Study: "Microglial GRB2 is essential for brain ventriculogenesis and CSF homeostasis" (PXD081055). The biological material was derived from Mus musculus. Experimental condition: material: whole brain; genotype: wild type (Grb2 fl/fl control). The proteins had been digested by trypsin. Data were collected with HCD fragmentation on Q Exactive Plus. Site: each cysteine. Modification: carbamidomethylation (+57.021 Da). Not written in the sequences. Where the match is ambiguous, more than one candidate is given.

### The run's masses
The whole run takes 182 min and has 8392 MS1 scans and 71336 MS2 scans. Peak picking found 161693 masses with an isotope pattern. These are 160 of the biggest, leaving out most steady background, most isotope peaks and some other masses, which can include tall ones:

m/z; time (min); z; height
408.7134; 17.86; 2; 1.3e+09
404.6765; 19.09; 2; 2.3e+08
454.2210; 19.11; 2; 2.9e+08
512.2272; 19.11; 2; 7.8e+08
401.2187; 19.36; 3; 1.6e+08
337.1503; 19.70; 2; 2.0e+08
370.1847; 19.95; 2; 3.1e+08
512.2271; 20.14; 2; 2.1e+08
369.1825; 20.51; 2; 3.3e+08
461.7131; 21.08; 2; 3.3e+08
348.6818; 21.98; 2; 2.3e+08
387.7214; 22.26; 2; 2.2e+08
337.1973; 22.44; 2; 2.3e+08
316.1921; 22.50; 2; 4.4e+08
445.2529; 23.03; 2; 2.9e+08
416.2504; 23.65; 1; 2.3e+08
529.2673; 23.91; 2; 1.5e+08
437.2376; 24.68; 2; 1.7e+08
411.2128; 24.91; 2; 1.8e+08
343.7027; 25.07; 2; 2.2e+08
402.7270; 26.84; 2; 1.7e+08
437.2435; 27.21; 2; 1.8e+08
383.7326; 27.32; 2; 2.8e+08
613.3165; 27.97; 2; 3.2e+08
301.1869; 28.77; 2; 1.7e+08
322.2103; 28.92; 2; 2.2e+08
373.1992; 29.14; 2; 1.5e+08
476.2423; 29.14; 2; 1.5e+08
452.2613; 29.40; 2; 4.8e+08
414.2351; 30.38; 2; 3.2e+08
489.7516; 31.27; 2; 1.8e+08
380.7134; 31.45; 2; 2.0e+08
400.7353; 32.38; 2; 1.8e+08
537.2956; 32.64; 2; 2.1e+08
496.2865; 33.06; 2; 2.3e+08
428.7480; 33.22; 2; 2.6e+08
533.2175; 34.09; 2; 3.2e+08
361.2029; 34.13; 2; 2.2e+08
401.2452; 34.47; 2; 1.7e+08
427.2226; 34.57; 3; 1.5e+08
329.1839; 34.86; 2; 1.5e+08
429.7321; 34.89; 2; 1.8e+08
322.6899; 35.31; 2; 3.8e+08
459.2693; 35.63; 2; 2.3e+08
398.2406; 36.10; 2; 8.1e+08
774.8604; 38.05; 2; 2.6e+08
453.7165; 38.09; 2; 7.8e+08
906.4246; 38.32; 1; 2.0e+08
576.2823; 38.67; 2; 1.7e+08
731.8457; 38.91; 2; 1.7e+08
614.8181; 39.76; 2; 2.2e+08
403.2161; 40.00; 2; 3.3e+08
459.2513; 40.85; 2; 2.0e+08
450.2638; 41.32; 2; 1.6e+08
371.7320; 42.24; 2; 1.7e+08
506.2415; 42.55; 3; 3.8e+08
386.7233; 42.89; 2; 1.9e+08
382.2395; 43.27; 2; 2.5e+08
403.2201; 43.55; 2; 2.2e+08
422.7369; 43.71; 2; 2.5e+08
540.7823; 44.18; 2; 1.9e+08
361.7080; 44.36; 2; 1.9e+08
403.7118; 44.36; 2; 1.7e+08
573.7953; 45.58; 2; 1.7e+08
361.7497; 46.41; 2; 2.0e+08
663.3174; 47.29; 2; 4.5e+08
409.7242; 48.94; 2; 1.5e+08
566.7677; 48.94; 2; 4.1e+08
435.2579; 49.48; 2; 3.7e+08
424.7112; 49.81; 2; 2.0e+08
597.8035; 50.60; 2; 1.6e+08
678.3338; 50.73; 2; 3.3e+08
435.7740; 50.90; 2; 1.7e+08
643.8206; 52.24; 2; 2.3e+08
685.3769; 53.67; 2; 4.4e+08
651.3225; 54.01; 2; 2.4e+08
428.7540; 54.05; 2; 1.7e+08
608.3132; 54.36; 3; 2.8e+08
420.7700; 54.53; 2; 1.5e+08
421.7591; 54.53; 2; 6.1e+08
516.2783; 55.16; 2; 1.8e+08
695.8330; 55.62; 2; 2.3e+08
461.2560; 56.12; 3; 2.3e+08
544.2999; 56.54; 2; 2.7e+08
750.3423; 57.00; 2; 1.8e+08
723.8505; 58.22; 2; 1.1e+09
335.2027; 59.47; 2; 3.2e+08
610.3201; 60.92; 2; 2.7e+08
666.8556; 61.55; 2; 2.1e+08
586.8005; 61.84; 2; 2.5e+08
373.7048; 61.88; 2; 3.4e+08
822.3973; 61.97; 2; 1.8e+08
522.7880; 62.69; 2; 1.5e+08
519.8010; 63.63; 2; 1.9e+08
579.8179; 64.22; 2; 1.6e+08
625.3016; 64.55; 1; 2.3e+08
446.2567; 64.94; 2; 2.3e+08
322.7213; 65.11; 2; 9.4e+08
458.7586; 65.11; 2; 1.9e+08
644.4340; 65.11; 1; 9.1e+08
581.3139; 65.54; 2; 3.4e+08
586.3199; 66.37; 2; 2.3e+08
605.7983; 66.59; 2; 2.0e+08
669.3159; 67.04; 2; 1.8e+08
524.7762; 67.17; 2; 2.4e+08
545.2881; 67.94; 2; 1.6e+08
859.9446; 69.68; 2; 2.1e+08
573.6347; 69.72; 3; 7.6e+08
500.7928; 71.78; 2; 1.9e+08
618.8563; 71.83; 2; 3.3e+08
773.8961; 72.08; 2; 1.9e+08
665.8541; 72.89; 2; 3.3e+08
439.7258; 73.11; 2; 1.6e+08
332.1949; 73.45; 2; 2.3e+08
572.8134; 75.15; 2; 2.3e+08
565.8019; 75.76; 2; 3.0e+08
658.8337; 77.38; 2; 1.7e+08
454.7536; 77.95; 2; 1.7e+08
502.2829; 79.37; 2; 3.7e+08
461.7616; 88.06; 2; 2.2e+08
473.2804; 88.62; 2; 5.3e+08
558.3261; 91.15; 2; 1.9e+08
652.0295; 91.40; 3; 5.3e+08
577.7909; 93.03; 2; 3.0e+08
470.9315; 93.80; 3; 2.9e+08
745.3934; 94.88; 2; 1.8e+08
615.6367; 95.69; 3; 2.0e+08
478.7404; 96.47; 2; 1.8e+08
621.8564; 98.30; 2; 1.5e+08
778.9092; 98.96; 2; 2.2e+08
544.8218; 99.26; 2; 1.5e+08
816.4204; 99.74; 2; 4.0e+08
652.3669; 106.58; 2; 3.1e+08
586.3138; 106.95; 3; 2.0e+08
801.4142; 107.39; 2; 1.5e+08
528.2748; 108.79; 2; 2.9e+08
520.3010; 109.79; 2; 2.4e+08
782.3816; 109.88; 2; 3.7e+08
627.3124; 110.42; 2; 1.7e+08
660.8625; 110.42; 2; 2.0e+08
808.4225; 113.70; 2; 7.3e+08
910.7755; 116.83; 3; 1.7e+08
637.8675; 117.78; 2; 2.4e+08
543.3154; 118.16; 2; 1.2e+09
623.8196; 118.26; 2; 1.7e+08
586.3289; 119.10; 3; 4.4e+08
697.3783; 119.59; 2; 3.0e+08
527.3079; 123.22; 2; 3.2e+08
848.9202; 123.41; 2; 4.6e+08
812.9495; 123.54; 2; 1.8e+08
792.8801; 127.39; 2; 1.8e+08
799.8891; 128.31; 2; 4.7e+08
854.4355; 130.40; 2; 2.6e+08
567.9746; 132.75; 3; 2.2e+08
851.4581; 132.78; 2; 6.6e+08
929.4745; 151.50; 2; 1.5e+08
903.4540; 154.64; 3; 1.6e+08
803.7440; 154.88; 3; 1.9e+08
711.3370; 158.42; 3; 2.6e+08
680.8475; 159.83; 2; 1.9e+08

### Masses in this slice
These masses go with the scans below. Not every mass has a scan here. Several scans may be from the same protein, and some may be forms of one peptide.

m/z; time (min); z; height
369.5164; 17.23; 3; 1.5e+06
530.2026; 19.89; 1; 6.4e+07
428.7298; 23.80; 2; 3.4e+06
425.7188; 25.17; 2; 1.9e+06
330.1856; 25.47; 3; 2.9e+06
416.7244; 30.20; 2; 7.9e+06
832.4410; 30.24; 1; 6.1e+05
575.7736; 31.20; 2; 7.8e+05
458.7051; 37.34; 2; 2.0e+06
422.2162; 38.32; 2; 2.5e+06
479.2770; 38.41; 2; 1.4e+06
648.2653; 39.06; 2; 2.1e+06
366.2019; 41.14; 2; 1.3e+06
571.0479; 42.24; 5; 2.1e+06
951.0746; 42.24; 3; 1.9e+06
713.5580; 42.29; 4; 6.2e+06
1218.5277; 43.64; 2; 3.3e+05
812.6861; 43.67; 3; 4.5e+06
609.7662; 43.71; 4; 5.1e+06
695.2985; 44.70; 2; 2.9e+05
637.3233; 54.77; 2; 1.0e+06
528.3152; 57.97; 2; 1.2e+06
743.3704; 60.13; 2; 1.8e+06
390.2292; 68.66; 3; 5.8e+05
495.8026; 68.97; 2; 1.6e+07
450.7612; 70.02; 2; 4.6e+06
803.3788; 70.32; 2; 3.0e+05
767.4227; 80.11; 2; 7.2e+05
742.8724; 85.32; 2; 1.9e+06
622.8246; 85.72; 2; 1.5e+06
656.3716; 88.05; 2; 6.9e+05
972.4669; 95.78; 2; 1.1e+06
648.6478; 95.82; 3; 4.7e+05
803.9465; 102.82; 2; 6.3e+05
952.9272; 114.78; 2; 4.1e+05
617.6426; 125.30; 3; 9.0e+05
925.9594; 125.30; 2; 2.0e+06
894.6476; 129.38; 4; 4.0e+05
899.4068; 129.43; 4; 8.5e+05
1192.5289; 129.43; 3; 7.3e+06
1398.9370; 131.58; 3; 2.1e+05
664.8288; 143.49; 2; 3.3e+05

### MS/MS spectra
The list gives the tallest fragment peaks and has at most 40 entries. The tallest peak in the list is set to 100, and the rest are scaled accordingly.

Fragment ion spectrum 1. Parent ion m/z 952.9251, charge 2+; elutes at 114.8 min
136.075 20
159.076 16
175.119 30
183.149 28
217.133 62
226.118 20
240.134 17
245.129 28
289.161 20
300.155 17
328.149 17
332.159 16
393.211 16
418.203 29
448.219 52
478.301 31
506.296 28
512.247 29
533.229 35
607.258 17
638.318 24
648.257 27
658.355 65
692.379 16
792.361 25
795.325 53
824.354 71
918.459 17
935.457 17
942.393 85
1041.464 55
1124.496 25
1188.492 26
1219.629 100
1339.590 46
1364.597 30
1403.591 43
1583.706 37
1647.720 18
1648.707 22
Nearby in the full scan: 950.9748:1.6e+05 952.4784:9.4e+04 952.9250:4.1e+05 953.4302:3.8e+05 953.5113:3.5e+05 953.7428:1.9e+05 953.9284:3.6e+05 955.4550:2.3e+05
Ranked matches:
#1 TGVPFSQM[Oxidation]VFFDDENR [99%]
From: Magnesium-dependent phosphatase 1 (Mdp1, Q9D967)
Fragment ions:
mz,ion
159.076,b2
175.119,y1
240.134,b3-18
289.161,y2
332.159,int PFS
418.203,y3
533.229,y4
648.257,y5
792.361,y13-64^2
795.325,y6
824.354,y13^2
942.393,y7
1041.464,y8
1124.496,y9-64
1188.492,y9
1339.590,y11-64
1403.591,y11
1583.706,y13-64
1647.720,y13

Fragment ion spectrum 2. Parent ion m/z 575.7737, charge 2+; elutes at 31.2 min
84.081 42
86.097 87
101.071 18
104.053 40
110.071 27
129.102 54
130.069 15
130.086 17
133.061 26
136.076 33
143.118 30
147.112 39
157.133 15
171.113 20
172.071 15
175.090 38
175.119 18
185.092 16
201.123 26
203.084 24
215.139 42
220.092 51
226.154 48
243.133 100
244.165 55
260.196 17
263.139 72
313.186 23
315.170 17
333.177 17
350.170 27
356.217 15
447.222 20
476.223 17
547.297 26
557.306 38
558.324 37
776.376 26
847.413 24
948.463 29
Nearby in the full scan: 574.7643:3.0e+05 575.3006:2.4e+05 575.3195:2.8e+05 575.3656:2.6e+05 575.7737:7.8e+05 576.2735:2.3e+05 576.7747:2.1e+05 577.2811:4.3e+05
Ranked matches:
#1 MATANEDLSAK [85%]
#2 something unlisted [15%]
From: E3 ubiquitin-protein ligase UBR4 (Ubr4, A2AN08)
Fragment ions:
mz,ion
84.081,imm. K-17
86.097,imm. L/I
104.053,imm. M
129.102,y1-18
130.086,y1-17
147.112,y1
175.090,a2
201.123,y2-17
203.084,b2
776.376,y7
847.413,y8
948.463,y9

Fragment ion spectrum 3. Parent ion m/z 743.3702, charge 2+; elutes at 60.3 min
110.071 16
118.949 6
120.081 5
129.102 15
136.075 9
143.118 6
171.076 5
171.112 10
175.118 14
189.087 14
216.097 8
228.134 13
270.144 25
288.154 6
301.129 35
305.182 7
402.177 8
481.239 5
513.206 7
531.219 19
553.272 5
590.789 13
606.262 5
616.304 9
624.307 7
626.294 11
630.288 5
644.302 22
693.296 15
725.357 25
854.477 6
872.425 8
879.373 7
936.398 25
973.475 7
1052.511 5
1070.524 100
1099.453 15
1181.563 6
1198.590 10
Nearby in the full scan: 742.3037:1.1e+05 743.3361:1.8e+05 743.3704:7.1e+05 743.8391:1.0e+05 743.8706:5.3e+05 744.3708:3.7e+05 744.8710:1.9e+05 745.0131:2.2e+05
Ranked matches:
#1 TSVQPTFTASQYR [99%]
From: E3 ubiquitin-protein ligase UBR4 (Ubr4, A2AN08)
Fragment ions:
mz,ion
120.081,imm. F
136.075,imm. Y
171.076,b2-18
175.118,y1
189.087,b2
216.097,int SQ
228.134,int VQ
270.144,b3-18
288.154,b3
553.272,y4
590.789,y10-18^2
624.307,y5
725.357,y6
872.425,y7
973.475,y8
1052.511,y9-18
1070.524,y9
1181.563,y10-17
1198.590,y10

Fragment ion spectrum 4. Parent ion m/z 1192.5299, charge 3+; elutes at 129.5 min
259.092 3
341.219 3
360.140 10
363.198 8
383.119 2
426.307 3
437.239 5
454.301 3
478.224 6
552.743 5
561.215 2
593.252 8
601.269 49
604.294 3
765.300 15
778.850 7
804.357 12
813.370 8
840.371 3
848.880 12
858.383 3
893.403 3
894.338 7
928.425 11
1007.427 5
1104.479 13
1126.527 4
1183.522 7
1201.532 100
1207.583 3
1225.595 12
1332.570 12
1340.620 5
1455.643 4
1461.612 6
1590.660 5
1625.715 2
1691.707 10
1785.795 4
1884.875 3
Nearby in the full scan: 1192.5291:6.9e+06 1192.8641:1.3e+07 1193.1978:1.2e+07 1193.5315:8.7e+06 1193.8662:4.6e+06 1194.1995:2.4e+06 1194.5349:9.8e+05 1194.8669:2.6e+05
Ranked matches:
#1 LGLGIDEDDPTVDDTSAAVTEEMPPLEGDDDTSR [99%]
From: Heat shock protein HSP 90-alpha (Hsp90aa1, P07901)
Fragment ions:
mz,ion
259.092,int EE
341.219,b4
360.140,int TEE
363.198,y3
426.307,a5
437.239,int PPLE
454.301,b5
478.224,y4
552.743,y10^2
593.252,y5
601.269,y11^2
765.300,y7
894.338,y8
928.425,b9
1007.427,y9
1104.479,y10
1126.527,b11
1183.522,y11-18
1201.532,y11
1207.583,b12-18
1225.595,b12
1332.570,y12
1340.620,b13
1455.643,b14
1461.612,y13
1590.660,y14
1625.715,b16-18
1691.707,y15
1785.795,b18
1884.875,b19

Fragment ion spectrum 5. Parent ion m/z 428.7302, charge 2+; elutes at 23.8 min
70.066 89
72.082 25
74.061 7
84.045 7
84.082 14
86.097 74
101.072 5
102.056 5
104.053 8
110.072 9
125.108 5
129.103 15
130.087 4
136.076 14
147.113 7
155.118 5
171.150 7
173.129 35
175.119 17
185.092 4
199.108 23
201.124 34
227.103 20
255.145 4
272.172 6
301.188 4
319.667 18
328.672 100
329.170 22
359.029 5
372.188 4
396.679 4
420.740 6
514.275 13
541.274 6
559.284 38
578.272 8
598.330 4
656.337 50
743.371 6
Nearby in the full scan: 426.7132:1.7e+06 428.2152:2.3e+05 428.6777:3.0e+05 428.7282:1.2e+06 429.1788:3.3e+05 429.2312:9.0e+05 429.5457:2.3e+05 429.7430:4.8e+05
Ranked matches:
#1 LSPETGPR [80%]
#2 something unlisted [20%]
From: Plexin-A1 (Plxna1, P70206), if the peptide is right
Fragment ions:
mz,ion
70.066,imm. P
74.061,imm. T
84.045,imm. E-18
86.097,imm. L/I
102.056,imm. E
173.129,a2
175.119,y1
185.092,int SP
199.108,int PE-28
201.124,b2
227.103,int PE
255.145,y2-17
272.172,y2
319.667,y6-18^2
328.672,y6^2
372.188,y7^2
541.274,y5-18
559.284,y5
656.337,y6
743.371,y7

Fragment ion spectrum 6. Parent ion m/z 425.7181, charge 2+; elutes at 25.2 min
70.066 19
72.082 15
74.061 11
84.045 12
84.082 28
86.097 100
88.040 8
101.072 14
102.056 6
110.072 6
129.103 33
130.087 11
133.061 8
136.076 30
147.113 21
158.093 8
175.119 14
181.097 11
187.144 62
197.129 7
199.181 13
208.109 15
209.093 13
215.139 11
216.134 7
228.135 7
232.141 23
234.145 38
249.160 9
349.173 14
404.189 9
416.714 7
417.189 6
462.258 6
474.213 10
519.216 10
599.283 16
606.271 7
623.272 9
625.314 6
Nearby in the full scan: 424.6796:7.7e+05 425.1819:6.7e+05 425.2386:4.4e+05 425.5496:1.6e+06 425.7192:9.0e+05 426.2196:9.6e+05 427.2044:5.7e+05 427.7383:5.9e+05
Ranked matches:
#1 QPYIDSK [99%]
From: Inactive dipeptidyl peptidase 10 (Dpp10, Q6NXK7)
Fragment ions:
mz,ion
70.066,imm. P
84.045,imm. Q-17
84.082,imm. K-17
86.097,imm. L/I
88.040,imm. D
101.072,a1
129.103,y1-18
130.087,y1-17
136.076,imm. Y
147.113,y1
208.109,b2-18
209.093,b2-17
216.134,y2-18
234.145,y2
349.173,y3
416.714,precursor-18^2
462.258,y4
599.283,b5-18
625.314,y5

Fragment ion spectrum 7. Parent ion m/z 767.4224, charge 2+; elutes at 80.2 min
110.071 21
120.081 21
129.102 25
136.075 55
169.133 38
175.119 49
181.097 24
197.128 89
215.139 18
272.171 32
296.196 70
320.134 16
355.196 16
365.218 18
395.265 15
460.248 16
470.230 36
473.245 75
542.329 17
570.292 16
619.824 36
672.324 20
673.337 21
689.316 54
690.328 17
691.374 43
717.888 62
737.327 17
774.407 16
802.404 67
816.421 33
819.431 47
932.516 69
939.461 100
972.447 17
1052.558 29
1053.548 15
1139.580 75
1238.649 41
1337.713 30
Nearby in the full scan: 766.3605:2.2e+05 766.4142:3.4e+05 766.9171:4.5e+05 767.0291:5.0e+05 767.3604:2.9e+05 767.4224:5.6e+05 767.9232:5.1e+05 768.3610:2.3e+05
Ranked matches:
#1 VPVVSLHITDNPSR [99%]
From: Inactive dipeptidyl peptidase 10 (Dpp10, Q6NXK7)
Fragment ions:
mz,ion
110.071,imm. H
169.133,a2
175.119,y1
197.128,b2
215.139,int IT
296.196,b3
395.265,b4
470.230,y8^2
473.245,y4
570.292,y10^2
619.824,y11^2
689.316,y6
717.888,y13^2
802.404,y7
939.461,y8
1052.558,y9
1139.580,y10
1238.649,y11
1337.713,y12

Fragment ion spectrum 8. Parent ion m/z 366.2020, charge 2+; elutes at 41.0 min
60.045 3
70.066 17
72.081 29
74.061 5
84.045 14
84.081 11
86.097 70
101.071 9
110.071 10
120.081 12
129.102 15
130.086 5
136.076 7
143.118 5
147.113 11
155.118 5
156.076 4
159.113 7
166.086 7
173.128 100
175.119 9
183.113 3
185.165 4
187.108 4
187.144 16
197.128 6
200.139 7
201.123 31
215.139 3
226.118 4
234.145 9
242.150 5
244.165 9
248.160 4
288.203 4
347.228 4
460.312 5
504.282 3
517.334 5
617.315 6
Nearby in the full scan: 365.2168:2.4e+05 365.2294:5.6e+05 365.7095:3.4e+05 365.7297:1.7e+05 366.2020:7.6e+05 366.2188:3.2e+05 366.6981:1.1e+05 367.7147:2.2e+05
Ranked matches:
#1 LGGAWAR at M+1 [15%]
#2 TTSPTPK [10%]
#3 something unlisted [75%]
Another sequence also explains some of the peaks.
From: Leucine-rich repeat and fibronectin type-III domain-containing protein 4 (Lrfn4, Q80XU8), if the peptide is right
Fragment ions, taking the likeliest candidate:
mz,ion
86.097,imm. L/I
143.118,a2
175.119,y1
200.139,a3
617.315,y6

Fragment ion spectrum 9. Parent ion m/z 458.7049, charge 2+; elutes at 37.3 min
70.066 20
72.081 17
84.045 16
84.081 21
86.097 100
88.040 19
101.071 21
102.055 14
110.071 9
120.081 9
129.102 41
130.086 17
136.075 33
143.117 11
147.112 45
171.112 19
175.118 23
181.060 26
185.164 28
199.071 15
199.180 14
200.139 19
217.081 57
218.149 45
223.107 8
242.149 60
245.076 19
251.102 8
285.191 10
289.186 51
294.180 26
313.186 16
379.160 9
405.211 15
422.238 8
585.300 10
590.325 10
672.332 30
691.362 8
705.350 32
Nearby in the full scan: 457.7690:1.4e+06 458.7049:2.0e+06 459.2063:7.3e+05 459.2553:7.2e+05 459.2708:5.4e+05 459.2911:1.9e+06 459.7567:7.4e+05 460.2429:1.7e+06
Ranked matches:
#1 DESYQFK [99%]
From: Protein rogdi homolog (Rogdi, Q3TDK6)
Fragment ions:
mz,ion
84.045,imm. E-18
84.081,imm. K-17
88.040,a1
101.071,imm. Q
102.055,imm. E
120.081,imm. F
129.102,y1-18
130.086,y1-17
136.075,imm. Y
147.112,y1
217.081,a2
245.076,b2
294.180,y2
379.160,int SYQ
405.211,y3-17
422.238,y3
585.300,y4
672.332,y5

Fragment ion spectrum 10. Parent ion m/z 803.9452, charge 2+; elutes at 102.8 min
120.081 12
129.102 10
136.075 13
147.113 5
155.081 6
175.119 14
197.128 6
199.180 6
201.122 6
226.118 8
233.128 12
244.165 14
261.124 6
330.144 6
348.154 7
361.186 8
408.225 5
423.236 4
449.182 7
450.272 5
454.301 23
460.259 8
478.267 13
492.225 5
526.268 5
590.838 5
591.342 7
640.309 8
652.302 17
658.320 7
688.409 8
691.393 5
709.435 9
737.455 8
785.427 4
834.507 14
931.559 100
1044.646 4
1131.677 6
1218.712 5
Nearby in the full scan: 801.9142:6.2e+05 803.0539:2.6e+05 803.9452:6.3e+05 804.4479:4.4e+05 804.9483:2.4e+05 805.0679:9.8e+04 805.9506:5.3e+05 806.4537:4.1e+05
Ranked matches:
#1 AGPYSSLPPPSVPLPK [99%]
From: EG331392 protein (Gm5124, B2RQA0)
Fragment ions:
mz,ion
129.102,y1-18
136.075,imm. Y
147.113,y1
155.081,int GP
197.128,int VP
201.122,int SL
226.118,b3
233.128,int PY-28
244.165,y2
261.124,int PY
330.144,int PYS-18
348.154,int PYS
454.301,y4
478.267,int PPPSV
658.320,b7-18
691.393,y13^2
737.455,y7
834.507,y8
931.559,y9
1044.646,y10
1131.677,y11
1218.712,y12

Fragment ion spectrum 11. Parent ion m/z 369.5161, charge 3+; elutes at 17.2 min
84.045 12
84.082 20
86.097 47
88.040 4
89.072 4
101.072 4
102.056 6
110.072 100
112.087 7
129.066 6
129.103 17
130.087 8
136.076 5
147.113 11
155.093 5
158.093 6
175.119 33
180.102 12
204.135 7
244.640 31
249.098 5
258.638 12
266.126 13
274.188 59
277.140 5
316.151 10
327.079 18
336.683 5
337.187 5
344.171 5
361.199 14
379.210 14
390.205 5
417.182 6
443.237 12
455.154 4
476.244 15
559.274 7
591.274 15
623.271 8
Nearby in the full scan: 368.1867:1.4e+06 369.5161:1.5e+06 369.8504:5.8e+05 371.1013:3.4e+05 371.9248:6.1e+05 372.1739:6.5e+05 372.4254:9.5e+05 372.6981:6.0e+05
Ranked matches:
#1 HQIHDSDVR [99%]
From: Plexin-A1 (Plxna1, P70206)
Fragment ions:
mz,ion
84.045,imm. Q-17
86.097,imm. L/I
88.040,imm. D
101.072,imm. Q
110.072,imm. H
112.087,imm. R-17
158.093,y1-17
175.119,y1
249.098,b2-17
258.638,b4^2
266.126,b2
274.188,y2
316.151,b5^2
361.199,b3-18
379.210,b3
417.182,b7^2
455.154,int HDSD
476.244,y4
591.274,y5

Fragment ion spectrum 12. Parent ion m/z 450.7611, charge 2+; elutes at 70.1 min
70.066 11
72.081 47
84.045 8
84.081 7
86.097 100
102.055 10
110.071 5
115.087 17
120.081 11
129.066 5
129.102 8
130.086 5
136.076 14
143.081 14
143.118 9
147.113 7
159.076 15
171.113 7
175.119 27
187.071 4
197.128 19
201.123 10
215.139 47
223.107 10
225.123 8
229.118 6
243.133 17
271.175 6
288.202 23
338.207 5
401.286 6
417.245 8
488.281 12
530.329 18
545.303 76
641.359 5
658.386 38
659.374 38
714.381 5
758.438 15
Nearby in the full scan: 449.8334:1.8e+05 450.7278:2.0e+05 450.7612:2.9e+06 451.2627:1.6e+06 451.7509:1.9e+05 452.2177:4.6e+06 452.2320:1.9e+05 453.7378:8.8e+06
Ranked matches:
#1 ELLGAELR [90%]
Fragment ions:
mz,ion
84.045,imm. E-18
86.097,imm. L/I
102.055,a1
129.066,int GA
143.118,int LG-28
171.113,int LG
175.119,y1
215.139,a2
225.123,b2-18
243.133,b2
271.175,y2-17
288.202,y2
338.207,b3-18
417.245,y3
488.281,y4
545.303,y5
641.359,y6-17
658.386,y6
Apparently also in the isolation window: AAVEELLR, 2+, precursor 450.76. Ions: b2 143.081, y3 401.286, y4 530.329, y5 659.374, y6 758.438

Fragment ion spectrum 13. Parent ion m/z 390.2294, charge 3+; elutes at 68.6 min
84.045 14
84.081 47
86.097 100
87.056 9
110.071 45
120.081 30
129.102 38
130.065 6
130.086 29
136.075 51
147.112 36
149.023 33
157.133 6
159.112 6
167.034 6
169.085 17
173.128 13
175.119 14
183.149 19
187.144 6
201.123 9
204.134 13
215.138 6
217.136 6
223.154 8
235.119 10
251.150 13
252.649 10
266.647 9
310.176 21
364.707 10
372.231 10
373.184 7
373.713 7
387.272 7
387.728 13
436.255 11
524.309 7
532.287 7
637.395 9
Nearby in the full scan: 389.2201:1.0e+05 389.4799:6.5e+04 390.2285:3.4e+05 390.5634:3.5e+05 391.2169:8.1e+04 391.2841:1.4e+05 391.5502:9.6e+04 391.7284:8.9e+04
Ranked matches:
#1 PLSPHLTIYK [99%]
From: Succinate dehydrogenase cytochrome b560 subunit, mitochondrial (Sdhc, Q9CZB0)
Fragment ions:
mz,ion
84.081,imm. K-17
86.097,imm. L/I
110.071,imm. H
129.102,y1-18
130.086,y1-17
136.075,imm. Y
147.112,y1
173.128,int LS-28
183.149,a2
187.144,int LT-28
201.123,int LS
215.138,int LT
223.154,int HL-28
235.119,int PH
251.150,int HL
266.647,b5^2
310.176,y2
364.707,b7-18^2
373.713,b7^2
387.728,y6^2
436.255,y7^2
524.309,y4
532.287,b5
637.395,y5

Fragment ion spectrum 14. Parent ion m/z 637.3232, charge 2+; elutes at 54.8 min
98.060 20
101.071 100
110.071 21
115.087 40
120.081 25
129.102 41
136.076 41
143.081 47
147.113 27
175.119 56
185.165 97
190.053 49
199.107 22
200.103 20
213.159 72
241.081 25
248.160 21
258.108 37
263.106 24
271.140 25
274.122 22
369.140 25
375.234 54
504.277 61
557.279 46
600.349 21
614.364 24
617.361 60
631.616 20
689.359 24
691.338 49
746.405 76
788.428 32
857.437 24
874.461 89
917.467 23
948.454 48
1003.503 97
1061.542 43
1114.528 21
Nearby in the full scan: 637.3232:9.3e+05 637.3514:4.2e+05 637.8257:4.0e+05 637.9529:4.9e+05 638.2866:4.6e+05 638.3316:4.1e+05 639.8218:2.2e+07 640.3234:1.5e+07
Ranked matches:
#1 AAQEQELESLR [99%]
From: Coiled-coil domain-containing protein 22 (Ccdc22, Q9JIG7)
Fragment ions:
mz,ion
101.071,imm. Q
115.087,a2
143.081,b2
175.119,y1
200.103,int AQ
258.108,int QE
271.140,b3
375.234,y3
504.277,y4
557.279,y9-18^2
617.361,y5
746.405,y6
857.437,y7-17
874.461,y7
1003.503,y8
1114.528,y9-17

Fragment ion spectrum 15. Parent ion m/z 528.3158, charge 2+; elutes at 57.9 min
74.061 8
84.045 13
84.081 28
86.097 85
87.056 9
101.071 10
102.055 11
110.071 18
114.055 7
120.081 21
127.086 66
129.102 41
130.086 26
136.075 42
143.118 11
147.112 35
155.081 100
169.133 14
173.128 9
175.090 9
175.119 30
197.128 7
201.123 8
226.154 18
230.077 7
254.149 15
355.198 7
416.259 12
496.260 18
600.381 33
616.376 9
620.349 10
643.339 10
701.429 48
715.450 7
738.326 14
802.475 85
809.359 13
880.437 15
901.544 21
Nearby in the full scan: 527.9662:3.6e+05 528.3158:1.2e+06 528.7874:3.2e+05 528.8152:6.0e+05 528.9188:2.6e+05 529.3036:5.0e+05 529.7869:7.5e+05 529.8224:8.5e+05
Ranked matches:
#1 GPVTTAIIQR [99%]
From: Translation initiation factor IF-2, mitochondrial (Mtif2, Q91YJ5)
Fragment ions:
mz,ion
74.061,imm. T
84.045,imm. Q-17
86.097,imm. L/I
101.071,imm. Q
127.086,a2
155.081,b2
169.133,int PV-28
173.128,int VT-28
175.119,y1
197.128,int PV
201.123,int VT
226.154,a3
254.149,b3
355.198,b4
416.259,y3
600.381,y5
701.429,y6
802.475,y7
901.544,y8

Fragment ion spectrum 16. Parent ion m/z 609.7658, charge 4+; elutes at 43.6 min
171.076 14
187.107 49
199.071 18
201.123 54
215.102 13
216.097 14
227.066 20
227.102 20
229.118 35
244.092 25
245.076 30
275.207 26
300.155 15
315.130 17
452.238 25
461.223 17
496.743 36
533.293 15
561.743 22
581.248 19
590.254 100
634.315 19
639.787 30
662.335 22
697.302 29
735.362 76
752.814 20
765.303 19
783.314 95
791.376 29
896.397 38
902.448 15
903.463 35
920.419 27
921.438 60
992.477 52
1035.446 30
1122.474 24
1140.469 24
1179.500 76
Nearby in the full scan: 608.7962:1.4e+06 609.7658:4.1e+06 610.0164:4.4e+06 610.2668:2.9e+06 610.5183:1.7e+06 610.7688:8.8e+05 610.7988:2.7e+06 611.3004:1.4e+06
Ranked matches:
#1 ESDDKPEIEDVGSDEEEEEKK [99%]
From: Heat shock protein HSP 90-alpha (Hsp90aa1, P07901)
Fragment ions:
mz,ion
187.107,int DV-28
199.071,b2-18
215.102,int DV
227.066,int ED-18
227.102,int PE
245.076,int ED
275.207,y2
533.293,y4
561.743,y9^2
581.248,y10-18^2
590.254,y10^2
639.787,y11^2
662.335,y5
697.302,y12^2
752.814,y13-18^2
783.314,b7-18
791.376,y6
896.397,b8-18
920.419,y7
1035.446,y8
1122.474,y9
1140.469,b10-18
1179.500,y10

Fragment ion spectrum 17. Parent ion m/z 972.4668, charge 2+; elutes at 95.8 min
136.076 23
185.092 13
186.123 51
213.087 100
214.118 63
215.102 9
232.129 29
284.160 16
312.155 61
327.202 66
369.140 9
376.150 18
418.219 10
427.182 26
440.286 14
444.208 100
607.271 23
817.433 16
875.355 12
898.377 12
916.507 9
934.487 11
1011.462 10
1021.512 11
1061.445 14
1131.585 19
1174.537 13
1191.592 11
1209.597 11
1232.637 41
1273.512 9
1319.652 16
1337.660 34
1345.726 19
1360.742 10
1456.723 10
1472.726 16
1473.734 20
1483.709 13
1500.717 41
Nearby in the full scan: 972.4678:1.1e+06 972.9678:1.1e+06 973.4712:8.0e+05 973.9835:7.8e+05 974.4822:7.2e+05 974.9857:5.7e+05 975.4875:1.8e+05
Ranked matches:
#1 NVIIWGNHSSTQYPDVN [99%]
From: Malate dehydrogenase, cytoplasmic (Mdh1, P14152)
Fragment ions:
mz,ion
136.076,imm. Y
185.092,int PD-28
186.123,a2
213.087,int PD
214.118,b2
215.102,y2-17
232.129,y2
312.155,int PDV
327.202,b3
376.150,int YPD
427.182,y4-17
440.286,b4
444.208,y4
607.271,y5
934.487,b8
1021.512,b9
1191.592,b11-18
1209.597,b11
1319.652,b12-18
1337.660,b12
1472.726,a13
1473.734,a13 M+1
1500.717,b13

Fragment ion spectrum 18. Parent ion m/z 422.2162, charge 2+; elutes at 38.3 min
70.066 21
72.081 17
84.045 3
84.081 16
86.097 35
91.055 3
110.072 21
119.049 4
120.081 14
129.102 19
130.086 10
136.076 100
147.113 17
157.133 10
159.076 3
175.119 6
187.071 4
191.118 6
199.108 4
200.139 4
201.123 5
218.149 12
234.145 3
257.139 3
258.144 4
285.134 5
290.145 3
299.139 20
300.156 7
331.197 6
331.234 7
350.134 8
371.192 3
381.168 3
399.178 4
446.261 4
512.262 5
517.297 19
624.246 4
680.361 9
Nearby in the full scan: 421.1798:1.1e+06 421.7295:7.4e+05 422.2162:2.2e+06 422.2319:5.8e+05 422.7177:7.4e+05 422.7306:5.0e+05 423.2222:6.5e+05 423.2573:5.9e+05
Ranked matches:
#1 YYADIAK [99%]
From: Plexin-A1 (Plxna1, P70206) (or a close relative)
Fragment ions:
mz,ion
84.081,imm. K-17
86.097,imm. L/I
129.102,y1-18
130.086,y1-17
136.076,imm. Y
147.113,y1
159.076,int AD-28
187.071,int AD
200.139,y2-18
201.123,y2-17
218.149,y2
299.139,a2
300.156,int ADI
331.234,y3
350.134,int YAD
371.192,int ADIA
446.261,y4
517.297,y5
680.361,y6

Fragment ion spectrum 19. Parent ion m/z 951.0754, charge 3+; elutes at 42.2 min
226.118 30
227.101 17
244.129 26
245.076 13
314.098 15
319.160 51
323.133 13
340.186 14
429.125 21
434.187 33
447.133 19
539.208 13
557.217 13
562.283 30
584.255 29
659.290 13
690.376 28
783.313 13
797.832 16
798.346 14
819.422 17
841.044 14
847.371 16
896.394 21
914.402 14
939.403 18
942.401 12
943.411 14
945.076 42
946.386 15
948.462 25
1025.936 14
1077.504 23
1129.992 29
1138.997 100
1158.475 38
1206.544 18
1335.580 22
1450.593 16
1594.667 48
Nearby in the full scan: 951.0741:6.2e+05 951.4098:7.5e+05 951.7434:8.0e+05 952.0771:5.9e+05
Compared with scan 16, the neutral mass is about 415.17 Da heavier. Shifted by that mass: that scan's y2 to 690.376 (y6 here), y4 to 948.462 (y8 here), y5 to 1077.504 (y9 here), y6 to 1206.544 (y10 here), y7 to 1335.580 (y11 here).
Ranked matches:
#1 ESDDKPEIEDVGSDEEEEEKKDGDK [99%]
From: Heat shock protein HSP 90-alpha (Hsp90aa1, P07901)
Fragment ions:
mz,ion
227.101,int PE
244.129,y2-18
245.076,int ED
314.098,b3-18
319.160,y3
340.186,int PEI
429.125,b4-18
434.187,y4
447.133,b4
557.217,b5-18
562.283,y5
584.255,int PEIED
659.290,y11-18^2
690.376,y6
783.313,b7-18
797.832,y14^2
819.422,y7
847.371,y15^2
896.394,b8-18
914.402,b8
945.076,precursor-18^3
948.462,y8
1025.936,y18^2
1077.504,y9
1129.992,y20-18^2
1138.997,y20^2
1158.475,b10
1206.544,y10
1335.580,y11
1594.667,y14

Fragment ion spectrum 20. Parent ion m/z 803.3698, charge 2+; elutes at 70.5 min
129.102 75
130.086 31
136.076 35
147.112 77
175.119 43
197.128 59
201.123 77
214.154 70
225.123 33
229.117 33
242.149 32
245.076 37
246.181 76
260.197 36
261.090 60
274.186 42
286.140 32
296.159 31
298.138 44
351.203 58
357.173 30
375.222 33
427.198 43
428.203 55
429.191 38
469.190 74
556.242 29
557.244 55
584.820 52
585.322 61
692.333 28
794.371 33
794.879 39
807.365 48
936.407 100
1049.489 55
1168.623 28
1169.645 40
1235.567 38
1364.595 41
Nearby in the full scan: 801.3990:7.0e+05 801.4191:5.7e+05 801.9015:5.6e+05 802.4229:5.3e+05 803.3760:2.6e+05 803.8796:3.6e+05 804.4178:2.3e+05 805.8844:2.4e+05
Ranked matches:
#1 QLEDAIEDCTNAVK [90%]
From: DnaJ homolog subfamily C member 7 (Dnajc7, Q9QYI3)
Fragment ions:
mz,ion
129.102,y1-18
130.086,y1-17
147.112,y1
214.154,a2
225.123,b2-17
242.149,b2
246.181,y2
469.190,b4-17
692.333,y6
794.371,precursor-18^2
794.879,precursor-18^2 M+1
807.365,y7
936.407,y8
1049.489,y9
1364.595,y12

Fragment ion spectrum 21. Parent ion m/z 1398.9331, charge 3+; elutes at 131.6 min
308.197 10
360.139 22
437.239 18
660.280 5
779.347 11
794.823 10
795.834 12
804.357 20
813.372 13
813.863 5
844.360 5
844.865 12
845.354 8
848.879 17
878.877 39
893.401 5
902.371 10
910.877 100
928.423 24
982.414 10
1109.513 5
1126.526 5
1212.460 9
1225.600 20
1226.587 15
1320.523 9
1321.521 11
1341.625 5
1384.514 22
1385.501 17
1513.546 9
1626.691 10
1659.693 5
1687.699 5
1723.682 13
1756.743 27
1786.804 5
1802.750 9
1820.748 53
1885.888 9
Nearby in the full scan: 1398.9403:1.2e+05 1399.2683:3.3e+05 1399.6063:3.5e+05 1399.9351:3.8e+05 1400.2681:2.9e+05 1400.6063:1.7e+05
Compared with scan 4, the neutral mass is about 619.21 Da heavier. Recurring here: that scan's b9, b11 and b12. Shifted by that mass: that scan's y3 to 982.414 (y8 here), y5 to 1212.460 (y10 here), y7 to 1384.514 (y12 here), y8 to 1513.546 (y13 here), y10 to 1723.682 (y15 here).
Ranked matches:
#1 LGLGIDEDDPTVDDTSAAVTEEMPPLEGDDDTSRM[Oxidation]EEVD [60%]
#2 something unlisted [40%]
From: Heat shock protein HSP 90-alpha (Hsp90aa1, P07901), if the peptide is right
Fragment ions:
mz,ion
308.197,int PPL
360.139,int TEE
437.239,int PPLE
878.877,y16-64^2
902.371,y16-17^2
910.877,y16^2
928.423,b9
982.414,y8
1126.526,b11
1212.460,y10
1225.600,b12
1320.523,y12-64
1321.521,y12-64 M+1
1384.514,y12
1513.546,y13
1659.693,y15-64
1723.682,y15
1756.743,y16-64
1802.750,y16-18
1820.748,y16

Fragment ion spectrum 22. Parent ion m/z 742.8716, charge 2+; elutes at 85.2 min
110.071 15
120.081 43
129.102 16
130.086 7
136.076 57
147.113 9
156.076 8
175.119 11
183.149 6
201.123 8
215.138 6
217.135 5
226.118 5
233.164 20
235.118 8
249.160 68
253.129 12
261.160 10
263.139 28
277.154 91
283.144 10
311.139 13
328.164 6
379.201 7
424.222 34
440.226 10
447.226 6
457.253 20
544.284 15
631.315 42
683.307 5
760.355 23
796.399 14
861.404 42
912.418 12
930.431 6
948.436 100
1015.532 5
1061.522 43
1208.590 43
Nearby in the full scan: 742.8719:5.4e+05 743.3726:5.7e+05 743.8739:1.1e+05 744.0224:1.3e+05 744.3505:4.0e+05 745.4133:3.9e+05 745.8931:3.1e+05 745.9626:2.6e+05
Ranked matches:
#1 IYFLSTESSPQGR [99%]
From: Inactive dipeptidyl peptidase 10 (Dpp10, Q6NXK7)
Fragment ions:
mz,ion
120.081,imm. F
136.076,imm. Y
175.119,y1
201.123,int LS
226.118,int PQ
233.164,int FL-28
249.160,a2
261.160,int FL
277.154,b2
283.144,int YF-28
311.139,int YF
424.222,b3
440.226,y4-17
457.253,y4
544.284,y5
631.315,y6
760.355,y7
861.404,y8
930.431,y9-18
948.436,y9
1061.522,y10
1208.590,y11

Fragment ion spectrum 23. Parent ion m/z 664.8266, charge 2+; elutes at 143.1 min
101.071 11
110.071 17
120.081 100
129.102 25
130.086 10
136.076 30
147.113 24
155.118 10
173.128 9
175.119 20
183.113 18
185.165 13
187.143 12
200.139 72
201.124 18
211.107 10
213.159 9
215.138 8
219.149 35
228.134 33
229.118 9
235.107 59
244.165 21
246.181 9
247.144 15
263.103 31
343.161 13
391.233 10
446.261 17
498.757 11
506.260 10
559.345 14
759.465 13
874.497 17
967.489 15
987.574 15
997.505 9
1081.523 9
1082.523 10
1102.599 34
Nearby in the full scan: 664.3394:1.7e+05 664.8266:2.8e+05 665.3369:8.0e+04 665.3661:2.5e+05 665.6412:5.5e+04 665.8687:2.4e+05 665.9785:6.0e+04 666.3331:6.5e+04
Ranked matches:
#1 DFVNSFIDFPK [99%]
From: Enoyl-CoA delta isomerase 2 (Eci2, Q9WUR2)
Fragment ions:
mz,ion
120.081,imm. F
129.102,y1-18
130.086,y1-17
147.113,y1
235.107,a2
244.165,y2
263.103,b2
391.233,y3
506.260,y4
967.489,y8

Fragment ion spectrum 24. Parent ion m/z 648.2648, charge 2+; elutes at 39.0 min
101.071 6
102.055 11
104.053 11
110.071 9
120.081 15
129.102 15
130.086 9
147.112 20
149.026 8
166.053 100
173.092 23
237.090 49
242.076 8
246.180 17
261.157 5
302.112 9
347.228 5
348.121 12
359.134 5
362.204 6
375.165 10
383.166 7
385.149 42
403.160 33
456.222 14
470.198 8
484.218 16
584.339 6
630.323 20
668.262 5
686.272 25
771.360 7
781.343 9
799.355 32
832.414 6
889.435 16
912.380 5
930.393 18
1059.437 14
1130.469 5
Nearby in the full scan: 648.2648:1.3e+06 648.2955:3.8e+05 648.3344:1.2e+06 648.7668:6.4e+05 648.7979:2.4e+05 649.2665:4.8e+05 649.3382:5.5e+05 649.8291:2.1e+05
Ranked matches:
#1 ASSHSTDLMEAM[Oxidation] [99%]
From: Isoform M1 of Pyruvate kinase PKM (Pkm, P52480-2)
Fragment ions:
mz,ion
102.055,imm. E
104.053,imm. M
110.071,imm. H
166.053,y1
173.092,y2-64
237.090,y2
348.121,y3-18
383.166,b4
470.198,b5
668.262,b7-18
686.272,b7
771.360,a8
781.343,b8-18
799.355,b8
912.380,b9-18
930.393,b9
1059.437,b10
1130.469,b11

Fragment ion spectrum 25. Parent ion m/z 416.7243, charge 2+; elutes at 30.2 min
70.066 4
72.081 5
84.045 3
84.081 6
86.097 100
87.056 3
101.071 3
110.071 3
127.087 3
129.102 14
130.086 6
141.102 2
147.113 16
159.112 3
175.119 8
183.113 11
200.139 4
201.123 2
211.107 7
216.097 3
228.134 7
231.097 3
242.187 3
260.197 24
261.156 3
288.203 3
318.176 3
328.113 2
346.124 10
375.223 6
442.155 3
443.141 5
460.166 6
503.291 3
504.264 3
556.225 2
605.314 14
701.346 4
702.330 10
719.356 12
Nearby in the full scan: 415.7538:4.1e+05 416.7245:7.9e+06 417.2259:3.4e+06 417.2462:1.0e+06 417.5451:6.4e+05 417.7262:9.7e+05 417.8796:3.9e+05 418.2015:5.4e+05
Ranked matches:
#1 LNTEDIK [99%]
From: ATP-citrate synthase (Acly, Q91V92)
Fragment ions:
mz,ion
84.045,imm. E-18
84.081,imm. K-17
86.097,imm. L/I
87.056,imm. N
129.102,y1-18
130.086,y1-17
147.113,y1
200.139,a2
211.107,b2-17
216.097,int NT
228.134,b2
231.097,int TE
242.187,y2-18
260.197,y2
328.113,int TED-18
346.124,int TED
375.223,y3
460.166,int NTED
504.264,y4
556.225,b5-17
605.314,y5
701.346,y6-18
702.330,y6-17
719.356,y6

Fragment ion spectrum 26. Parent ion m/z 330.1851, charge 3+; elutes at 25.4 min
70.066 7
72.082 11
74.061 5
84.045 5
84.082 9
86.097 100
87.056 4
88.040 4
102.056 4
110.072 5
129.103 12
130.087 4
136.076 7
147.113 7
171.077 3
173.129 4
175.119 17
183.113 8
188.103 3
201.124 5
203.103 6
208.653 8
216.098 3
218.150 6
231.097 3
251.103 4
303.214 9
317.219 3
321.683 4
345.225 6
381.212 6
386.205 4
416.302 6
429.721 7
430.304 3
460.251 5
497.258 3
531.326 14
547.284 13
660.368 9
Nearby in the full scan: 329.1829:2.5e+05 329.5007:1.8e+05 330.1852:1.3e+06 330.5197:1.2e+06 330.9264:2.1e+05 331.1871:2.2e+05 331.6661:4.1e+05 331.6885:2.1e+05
Compared with scan 25, the neutral mass is about 156.10 Da heavier. Shifted by that mass: scan 25's y1 to 303.214 (y2 here), y2 to 416.302 (y3 here), y3 to 531.326 (y4 here), y4 to 660.368 (y5 here).
Ranked matches:
#1 LNTEDIKR [99%]
From: ATP-citrate synthase (Acly, Q91V92)
Fragment ions:
mz,ion
74.061,imm. T
84.045,imm. E-18
84.082,imm. K-17
86.097,imm. L/I
87.056,imm. N
88.040,imm. D
102.056,imm. E
175.119,y1
188.103,int NT-28
203.103,int TE-28
208.653,y3^2
216.098,int NT
231.097,int TE
303.214,y2
321.683,y5-18^2
381.212,y6^2
416.302,y3
429.721,y7-17^2
531.326,y4
660.368,y5

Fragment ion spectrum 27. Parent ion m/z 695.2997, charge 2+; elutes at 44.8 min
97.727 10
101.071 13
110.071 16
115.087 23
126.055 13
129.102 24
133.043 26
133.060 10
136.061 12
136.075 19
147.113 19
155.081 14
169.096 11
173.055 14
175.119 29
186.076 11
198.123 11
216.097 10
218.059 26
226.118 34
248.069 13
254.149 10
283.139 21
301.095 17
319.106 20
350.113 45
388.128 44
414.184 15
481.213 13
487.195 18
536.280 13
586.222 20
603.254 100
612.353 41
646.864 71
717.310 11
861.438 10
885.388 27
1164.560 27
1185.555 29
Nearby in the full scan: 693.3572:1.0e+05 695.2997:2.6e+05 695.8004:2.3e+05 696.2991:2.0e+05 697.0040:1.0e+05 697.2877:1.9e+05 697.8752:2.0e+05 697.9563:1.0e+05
Ranked matches:
#1 CSASVPANPGVCGN [99%]
From: E3 ubiquitin-protein ligase UBR4 (Ubr4, A2AN08)
Fragment ions:
mz,ion
133.043,a1
133.060,y1
155.081,int PG
169.096,int PA
173.055,y2-17
218.059,int CG
248.069,b2
254.149,int PGV
283.139,int PAN
301.095,b3-18
319.106,b3
350.113,y3
388.128,b4-18
487.195,b5-18
536.280,int PANPGV
586.222,y6-17
603.254,y6
885.388,y9

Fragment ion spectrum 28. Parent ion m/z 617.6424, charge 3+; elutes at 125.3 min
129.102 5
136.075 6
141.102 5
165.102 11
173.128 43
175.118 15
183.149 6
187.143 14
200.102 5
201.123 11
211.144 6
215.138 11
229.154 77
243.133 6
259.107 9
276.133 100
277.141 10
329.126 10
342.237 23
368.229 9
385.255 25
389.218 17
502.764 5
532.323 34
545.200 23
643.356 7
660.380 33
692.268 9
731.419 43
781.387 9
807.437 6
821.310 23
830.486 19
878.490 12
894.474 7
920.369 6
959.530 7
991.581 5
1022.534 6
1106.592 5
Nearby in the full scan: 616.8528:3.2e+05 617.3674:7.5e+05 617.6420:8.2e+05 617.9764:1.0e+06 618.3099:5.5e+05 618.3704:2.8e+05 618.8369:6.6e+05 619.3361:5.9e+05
Ranked matches:
#1 SIPACTDFEVAQFPLR [99%]
From: SPARC-like protein 1 (Sparcl1, P70663)
Fragment ions:
mz,ion
173.128,a2
175.118,y1
201.123,b2
329.126,int PAC
368.229,y3-17
385.255,y3
532.323,y4
545.200,int PACTD
643.356,y5-17
660.380,y5
692.268,int PACTDF
731.419,y6
830.486,y7
959.530,y8
1106.592,y9

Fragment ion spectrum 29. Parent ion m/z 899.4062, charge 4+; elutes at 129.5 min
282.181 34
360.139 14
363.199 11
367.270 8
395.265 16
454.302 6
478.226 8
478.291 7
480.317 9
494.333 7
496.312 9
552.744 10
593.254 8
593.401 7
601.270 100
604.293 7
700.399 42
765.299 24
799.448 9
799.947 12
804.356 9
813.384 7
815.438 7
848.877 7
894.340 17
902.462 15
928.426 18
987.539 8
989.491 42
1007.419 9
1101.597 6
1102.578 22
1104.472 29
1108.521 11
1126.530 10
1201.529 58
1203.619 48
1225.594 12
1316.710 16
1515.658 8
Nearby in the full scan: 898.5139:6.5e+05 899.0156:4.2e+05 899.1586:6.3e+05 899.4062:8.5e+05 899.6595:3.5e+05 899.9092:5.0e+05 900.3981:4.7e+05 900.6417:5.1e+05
Ranked matches:
#1 LGLGIDEDDPTVDDTSAAVTEEM[Oxidation]PPLEGDDDTSR at M+3 [90%]
From: Heat shock protein HSP 90-alpha (Hsp90aa1, P07901)
Fragment ions:
mz,ion
360.139,int TEE
363.199,y3
454.302,b5
478.226,y4
552.744,y10^2
593.254,y5
601.270,y11^2
765.299,y7
894.340,y8
928.426,b9
1007.419,y9
1104.472,y10
1108.521,b11-18
1126.530,b11
1201.529,y11
1225.594,b12

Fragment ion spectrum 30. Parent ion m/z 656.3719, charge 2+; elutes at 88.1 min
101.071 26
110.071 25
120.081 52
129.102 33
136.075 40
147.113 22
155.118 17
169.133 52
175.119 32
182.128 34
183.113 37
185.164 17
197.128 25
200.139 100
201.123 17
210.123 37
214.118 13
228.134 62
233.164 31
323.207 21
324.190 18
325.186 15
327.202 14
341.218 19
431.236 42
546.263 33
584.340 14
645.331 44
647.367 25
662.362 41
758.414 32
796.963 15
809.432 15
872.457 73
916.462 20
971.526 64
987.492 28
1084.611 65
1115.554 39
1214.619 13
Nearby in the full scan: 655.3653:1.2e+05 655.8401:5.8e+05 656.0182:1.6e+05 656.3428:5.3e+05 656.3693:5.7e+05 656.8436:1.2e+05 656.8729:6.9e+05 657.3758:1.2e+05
Ranked matches:
#1 QVIVNLVDQAGR [99%]
From: Phosphatidylinositide phosphatase SAC2 (Inpp5f, Q8CDA1)
Fragment ions:
mz,ion
101.071,a1
175.119,y1
200.139,a2
210.123,b2-18
214.118,int VN
228.134,b2
323.207,b3-18
324.190,b3-17
327.202,int IVN
341.218,b3
431.236,y4
546.263,y5
645.331,y6
647.367,precursor-18^2
758.414,y7
872.457,y8
971.526,y9
1084.611,y10

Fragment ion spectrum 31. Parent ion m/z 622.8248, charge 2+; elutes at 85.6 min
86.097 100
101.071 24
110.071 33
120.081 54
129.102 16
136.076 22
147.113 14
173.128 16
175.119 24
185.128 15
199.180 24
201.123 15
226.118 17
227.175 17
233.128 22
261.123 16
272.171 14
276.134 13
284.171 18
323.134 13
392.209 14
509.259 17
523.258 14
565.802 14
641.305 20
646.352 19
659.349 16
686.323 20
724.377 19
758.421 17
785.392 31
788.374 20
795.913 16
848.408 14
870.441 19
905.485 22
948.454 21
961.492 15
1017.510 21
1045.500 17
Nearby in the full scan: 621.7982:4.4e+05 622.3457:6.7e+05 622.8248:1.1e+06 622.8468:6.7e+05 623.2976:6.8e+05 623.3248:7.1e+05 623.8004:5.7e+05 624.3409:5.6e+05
Ranked matches:
#1 NPQFVFDIHK [99%]
From: Plexin-A1 (Plxna1, P70206) (or a close relative)
Fragment ions:
mz,ion
86.097,imm. L/I
101.071,imm. Q
110.071,imm. H
120.081,imm. F
129.102,y1-18
147.113,y1
284.171,y2
323.134,b3-17
565.802,y9^2
659.349,y5
758.421,y6
905.485,y7

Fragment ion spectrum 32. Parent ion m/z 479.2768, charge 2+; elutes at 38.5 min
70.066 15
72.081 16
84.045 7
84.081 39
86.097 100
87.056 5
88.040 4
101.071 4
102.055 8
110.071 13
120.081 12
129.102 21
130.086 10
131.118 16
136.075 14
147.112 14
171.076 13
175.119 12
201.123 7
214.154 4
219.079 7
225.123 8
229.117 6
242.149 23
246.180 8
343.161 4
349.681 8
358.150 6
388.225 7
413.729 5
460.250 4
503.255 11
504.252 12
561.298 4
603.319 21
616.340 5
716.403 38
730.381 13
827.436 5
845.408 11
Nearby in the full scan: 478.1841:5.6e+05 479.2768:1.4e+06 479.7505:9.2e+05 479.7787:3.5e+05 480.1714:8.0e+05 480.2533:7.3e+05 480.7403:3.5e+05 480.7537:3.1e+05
Ranked matches:
#1 LQIVNNTR [99%]
From: a variant or close relative of Proto-oncogene tyrosine-protein kinase Src (Src, P05480)
Fragment ions:
mz,ion
72.081,imm. V
84.045,imm. Q-17
86.097,imm. L/I
87.056,imm. N
101.071,imm. Q
175.119,y1
214.154,a2
225.123,b2-17
242.149,b2
413.729,y7-18^2
504.252,y4
603.319,y5
716.403,y6
827.436,y7-17
Apparently also in the isolation window: IDNLDVNR, 2+, precursor 479.75. Ions: b2 229.117, b3 343.161, y4 503.255, y5 616.340, y6 730.381, y7 845.408

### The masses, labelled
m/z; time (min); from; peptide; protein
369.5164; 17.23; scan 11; HQIHDSDVR; Plxna1
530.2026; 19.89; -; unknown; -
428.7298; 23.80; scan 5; LSPETGPR (uncertain); Plxna1, if the peptide is right
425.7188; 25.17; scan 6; QPYIDSK; Dpp10
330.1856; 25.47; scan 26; LNTEDIKR; Acly
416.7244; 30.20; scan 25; LNTEDIK; Acly
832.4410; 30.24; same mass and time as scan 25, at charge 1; LNTEDIK; Acly
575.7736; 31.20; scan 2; MATANEDLSAK; Ubr4
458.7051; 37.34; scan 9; DESYQFK; Rogdi
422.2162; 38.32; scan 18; YYADIAK; Plxna1 (or a close relative)
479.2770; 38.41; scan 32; LQIVNNTR; a variant or close relative of Src
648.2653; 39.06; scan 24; ASSHSTDLMEAM[Oxidation]; Pkm
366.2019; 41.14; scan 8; LGGAWAR at M+1 (only a guess); Lrfn4, if the peptide is right
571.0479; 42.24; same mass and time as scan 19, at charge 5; ESDDKPEIEDVGSDEEEEEKKDGDK; Hsp90aa1
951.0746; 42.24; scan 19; ESDDKPEIEDVGSDEEEEEKKDGDK; Hsp90aa1
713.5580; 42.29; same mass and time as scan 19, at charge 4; ESDDKPEIEDVGSDEEEEEKKDGDK; Hsp90aa1
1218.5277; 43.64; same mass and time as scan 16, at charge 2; ESDDKPEIEDVGSDEEEEEKK; Hsp90aa1
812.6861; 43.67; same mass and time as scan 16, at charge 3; ESDDKPEIEDVGSDEEEEEKK; Hsp90aa1
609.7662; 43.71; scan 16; ESDDKPEIEDVGSDEEEEEKK; Hsp90aa1
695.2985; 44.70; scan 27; CSASVPANPGVCGN; Ubr4
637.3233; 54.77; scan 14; AAQEQELESLR; Ccdc22
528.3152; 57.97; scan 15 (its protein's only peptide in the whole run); GPVTTAIIQR; Mtif2 (rests on one peptide)
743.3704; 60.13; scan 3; TSVQPTFTASQYR; Ubr4
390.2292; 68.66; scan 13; PLSPHLTIYK; Sdhc
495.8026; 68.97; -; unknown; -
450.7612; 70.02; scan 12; ELLGAELR; -
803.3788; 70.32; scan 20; QLEDAIEDCTNAVK; Dnajc7
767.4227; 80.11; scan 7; VPVVSLHITDNPSR; Dpp10
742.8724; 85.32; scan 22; IYFLSTESSPQGR; Dpp10
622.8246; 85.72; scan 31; NPQFVFDIHK; Plxna1 (or a close relative)
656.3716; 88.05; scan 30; QVIVNLVDQAGR; Inpp5f
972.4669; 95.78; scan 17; NVIIWGNHSSTQYPDVN; Mdh1
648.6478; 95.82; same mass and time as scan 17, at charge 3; NVIIWGNHSSTQYPDVN; Mdh1
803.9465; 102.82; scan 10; AGPYSSLPPPSVPLPK; EG331392 protein (B2RQA0)
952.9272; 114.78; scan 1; TGVPFSQM[Oxidation]VFFDDENR; Mdp1
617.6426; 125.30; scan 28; SIPACTDFEVAQFPLR; Sparcl1
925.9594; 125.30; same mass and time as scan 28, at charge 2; SIPACTDFEVAQFPLR; Sparcl1
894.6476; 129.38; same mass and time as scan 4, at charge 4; LGLGIDEDDPTVDDTSAAVTEEMPPLEGDDDTSR; Hsp90aa1
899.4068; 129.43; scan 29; LGLGIDEDDPTVDDTSAAVTEEM[Oxidation]PPLEGDDDTSR at M+3; Hsp90aa1
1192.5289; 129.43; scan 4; LGLGIDEDDPTVDDTSAAVTEEMPPLEGDDDTSR; Hsp90aa1
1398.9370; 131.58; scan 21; LGLGIDEDDPTVDDTSAAVTEEMPPLEGDDDTSRM[Oxidation]EEVD (uncertain); Hsp90aa1, if the peptide is right
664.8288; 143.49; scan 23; DFVNSFIDFPK; Eci2

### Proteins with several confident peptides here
- Scans 2, 3 and 27: 3 peptides of E3 ubiquitin-protein ligase UBR4 (Ubr4, A2AN08). These scans cover residues 1411-1421, 3660-3673 and 3842-3854 of its 5180 residues.
- Scans 4, 16, 19 and 29: 3 peptides of Heat shock protein HSP 90-alpha (Hsp90aa1, P07901). These scans cover residues 251-275 and 695-728 of its 733 residues. Scan 21 may belong here too.
- Scans 6, 7 and 22: 3 peptides of Inactive dipeptidyl peptidase 10 (Dpp10, Q6NXK7). These scans cover residues 439-451, 499-512 and 638-644 of its 797 residues.
- Scans 11, 18 and 31: 3 peptides of Plexin-A1 (Plxna1, P70206). These scans cover residues 1727-1735, 1754-1763 and 1814-1820 of its 1894 residues. 2 of the peptides could also come from a close relative. Scan 5 may belong here too.
- Scans 25 and 26: 2 peptides of ATP-citrate synthase (Acly, Q91V92). These scans cover residues 160-167 of its 1091 residues.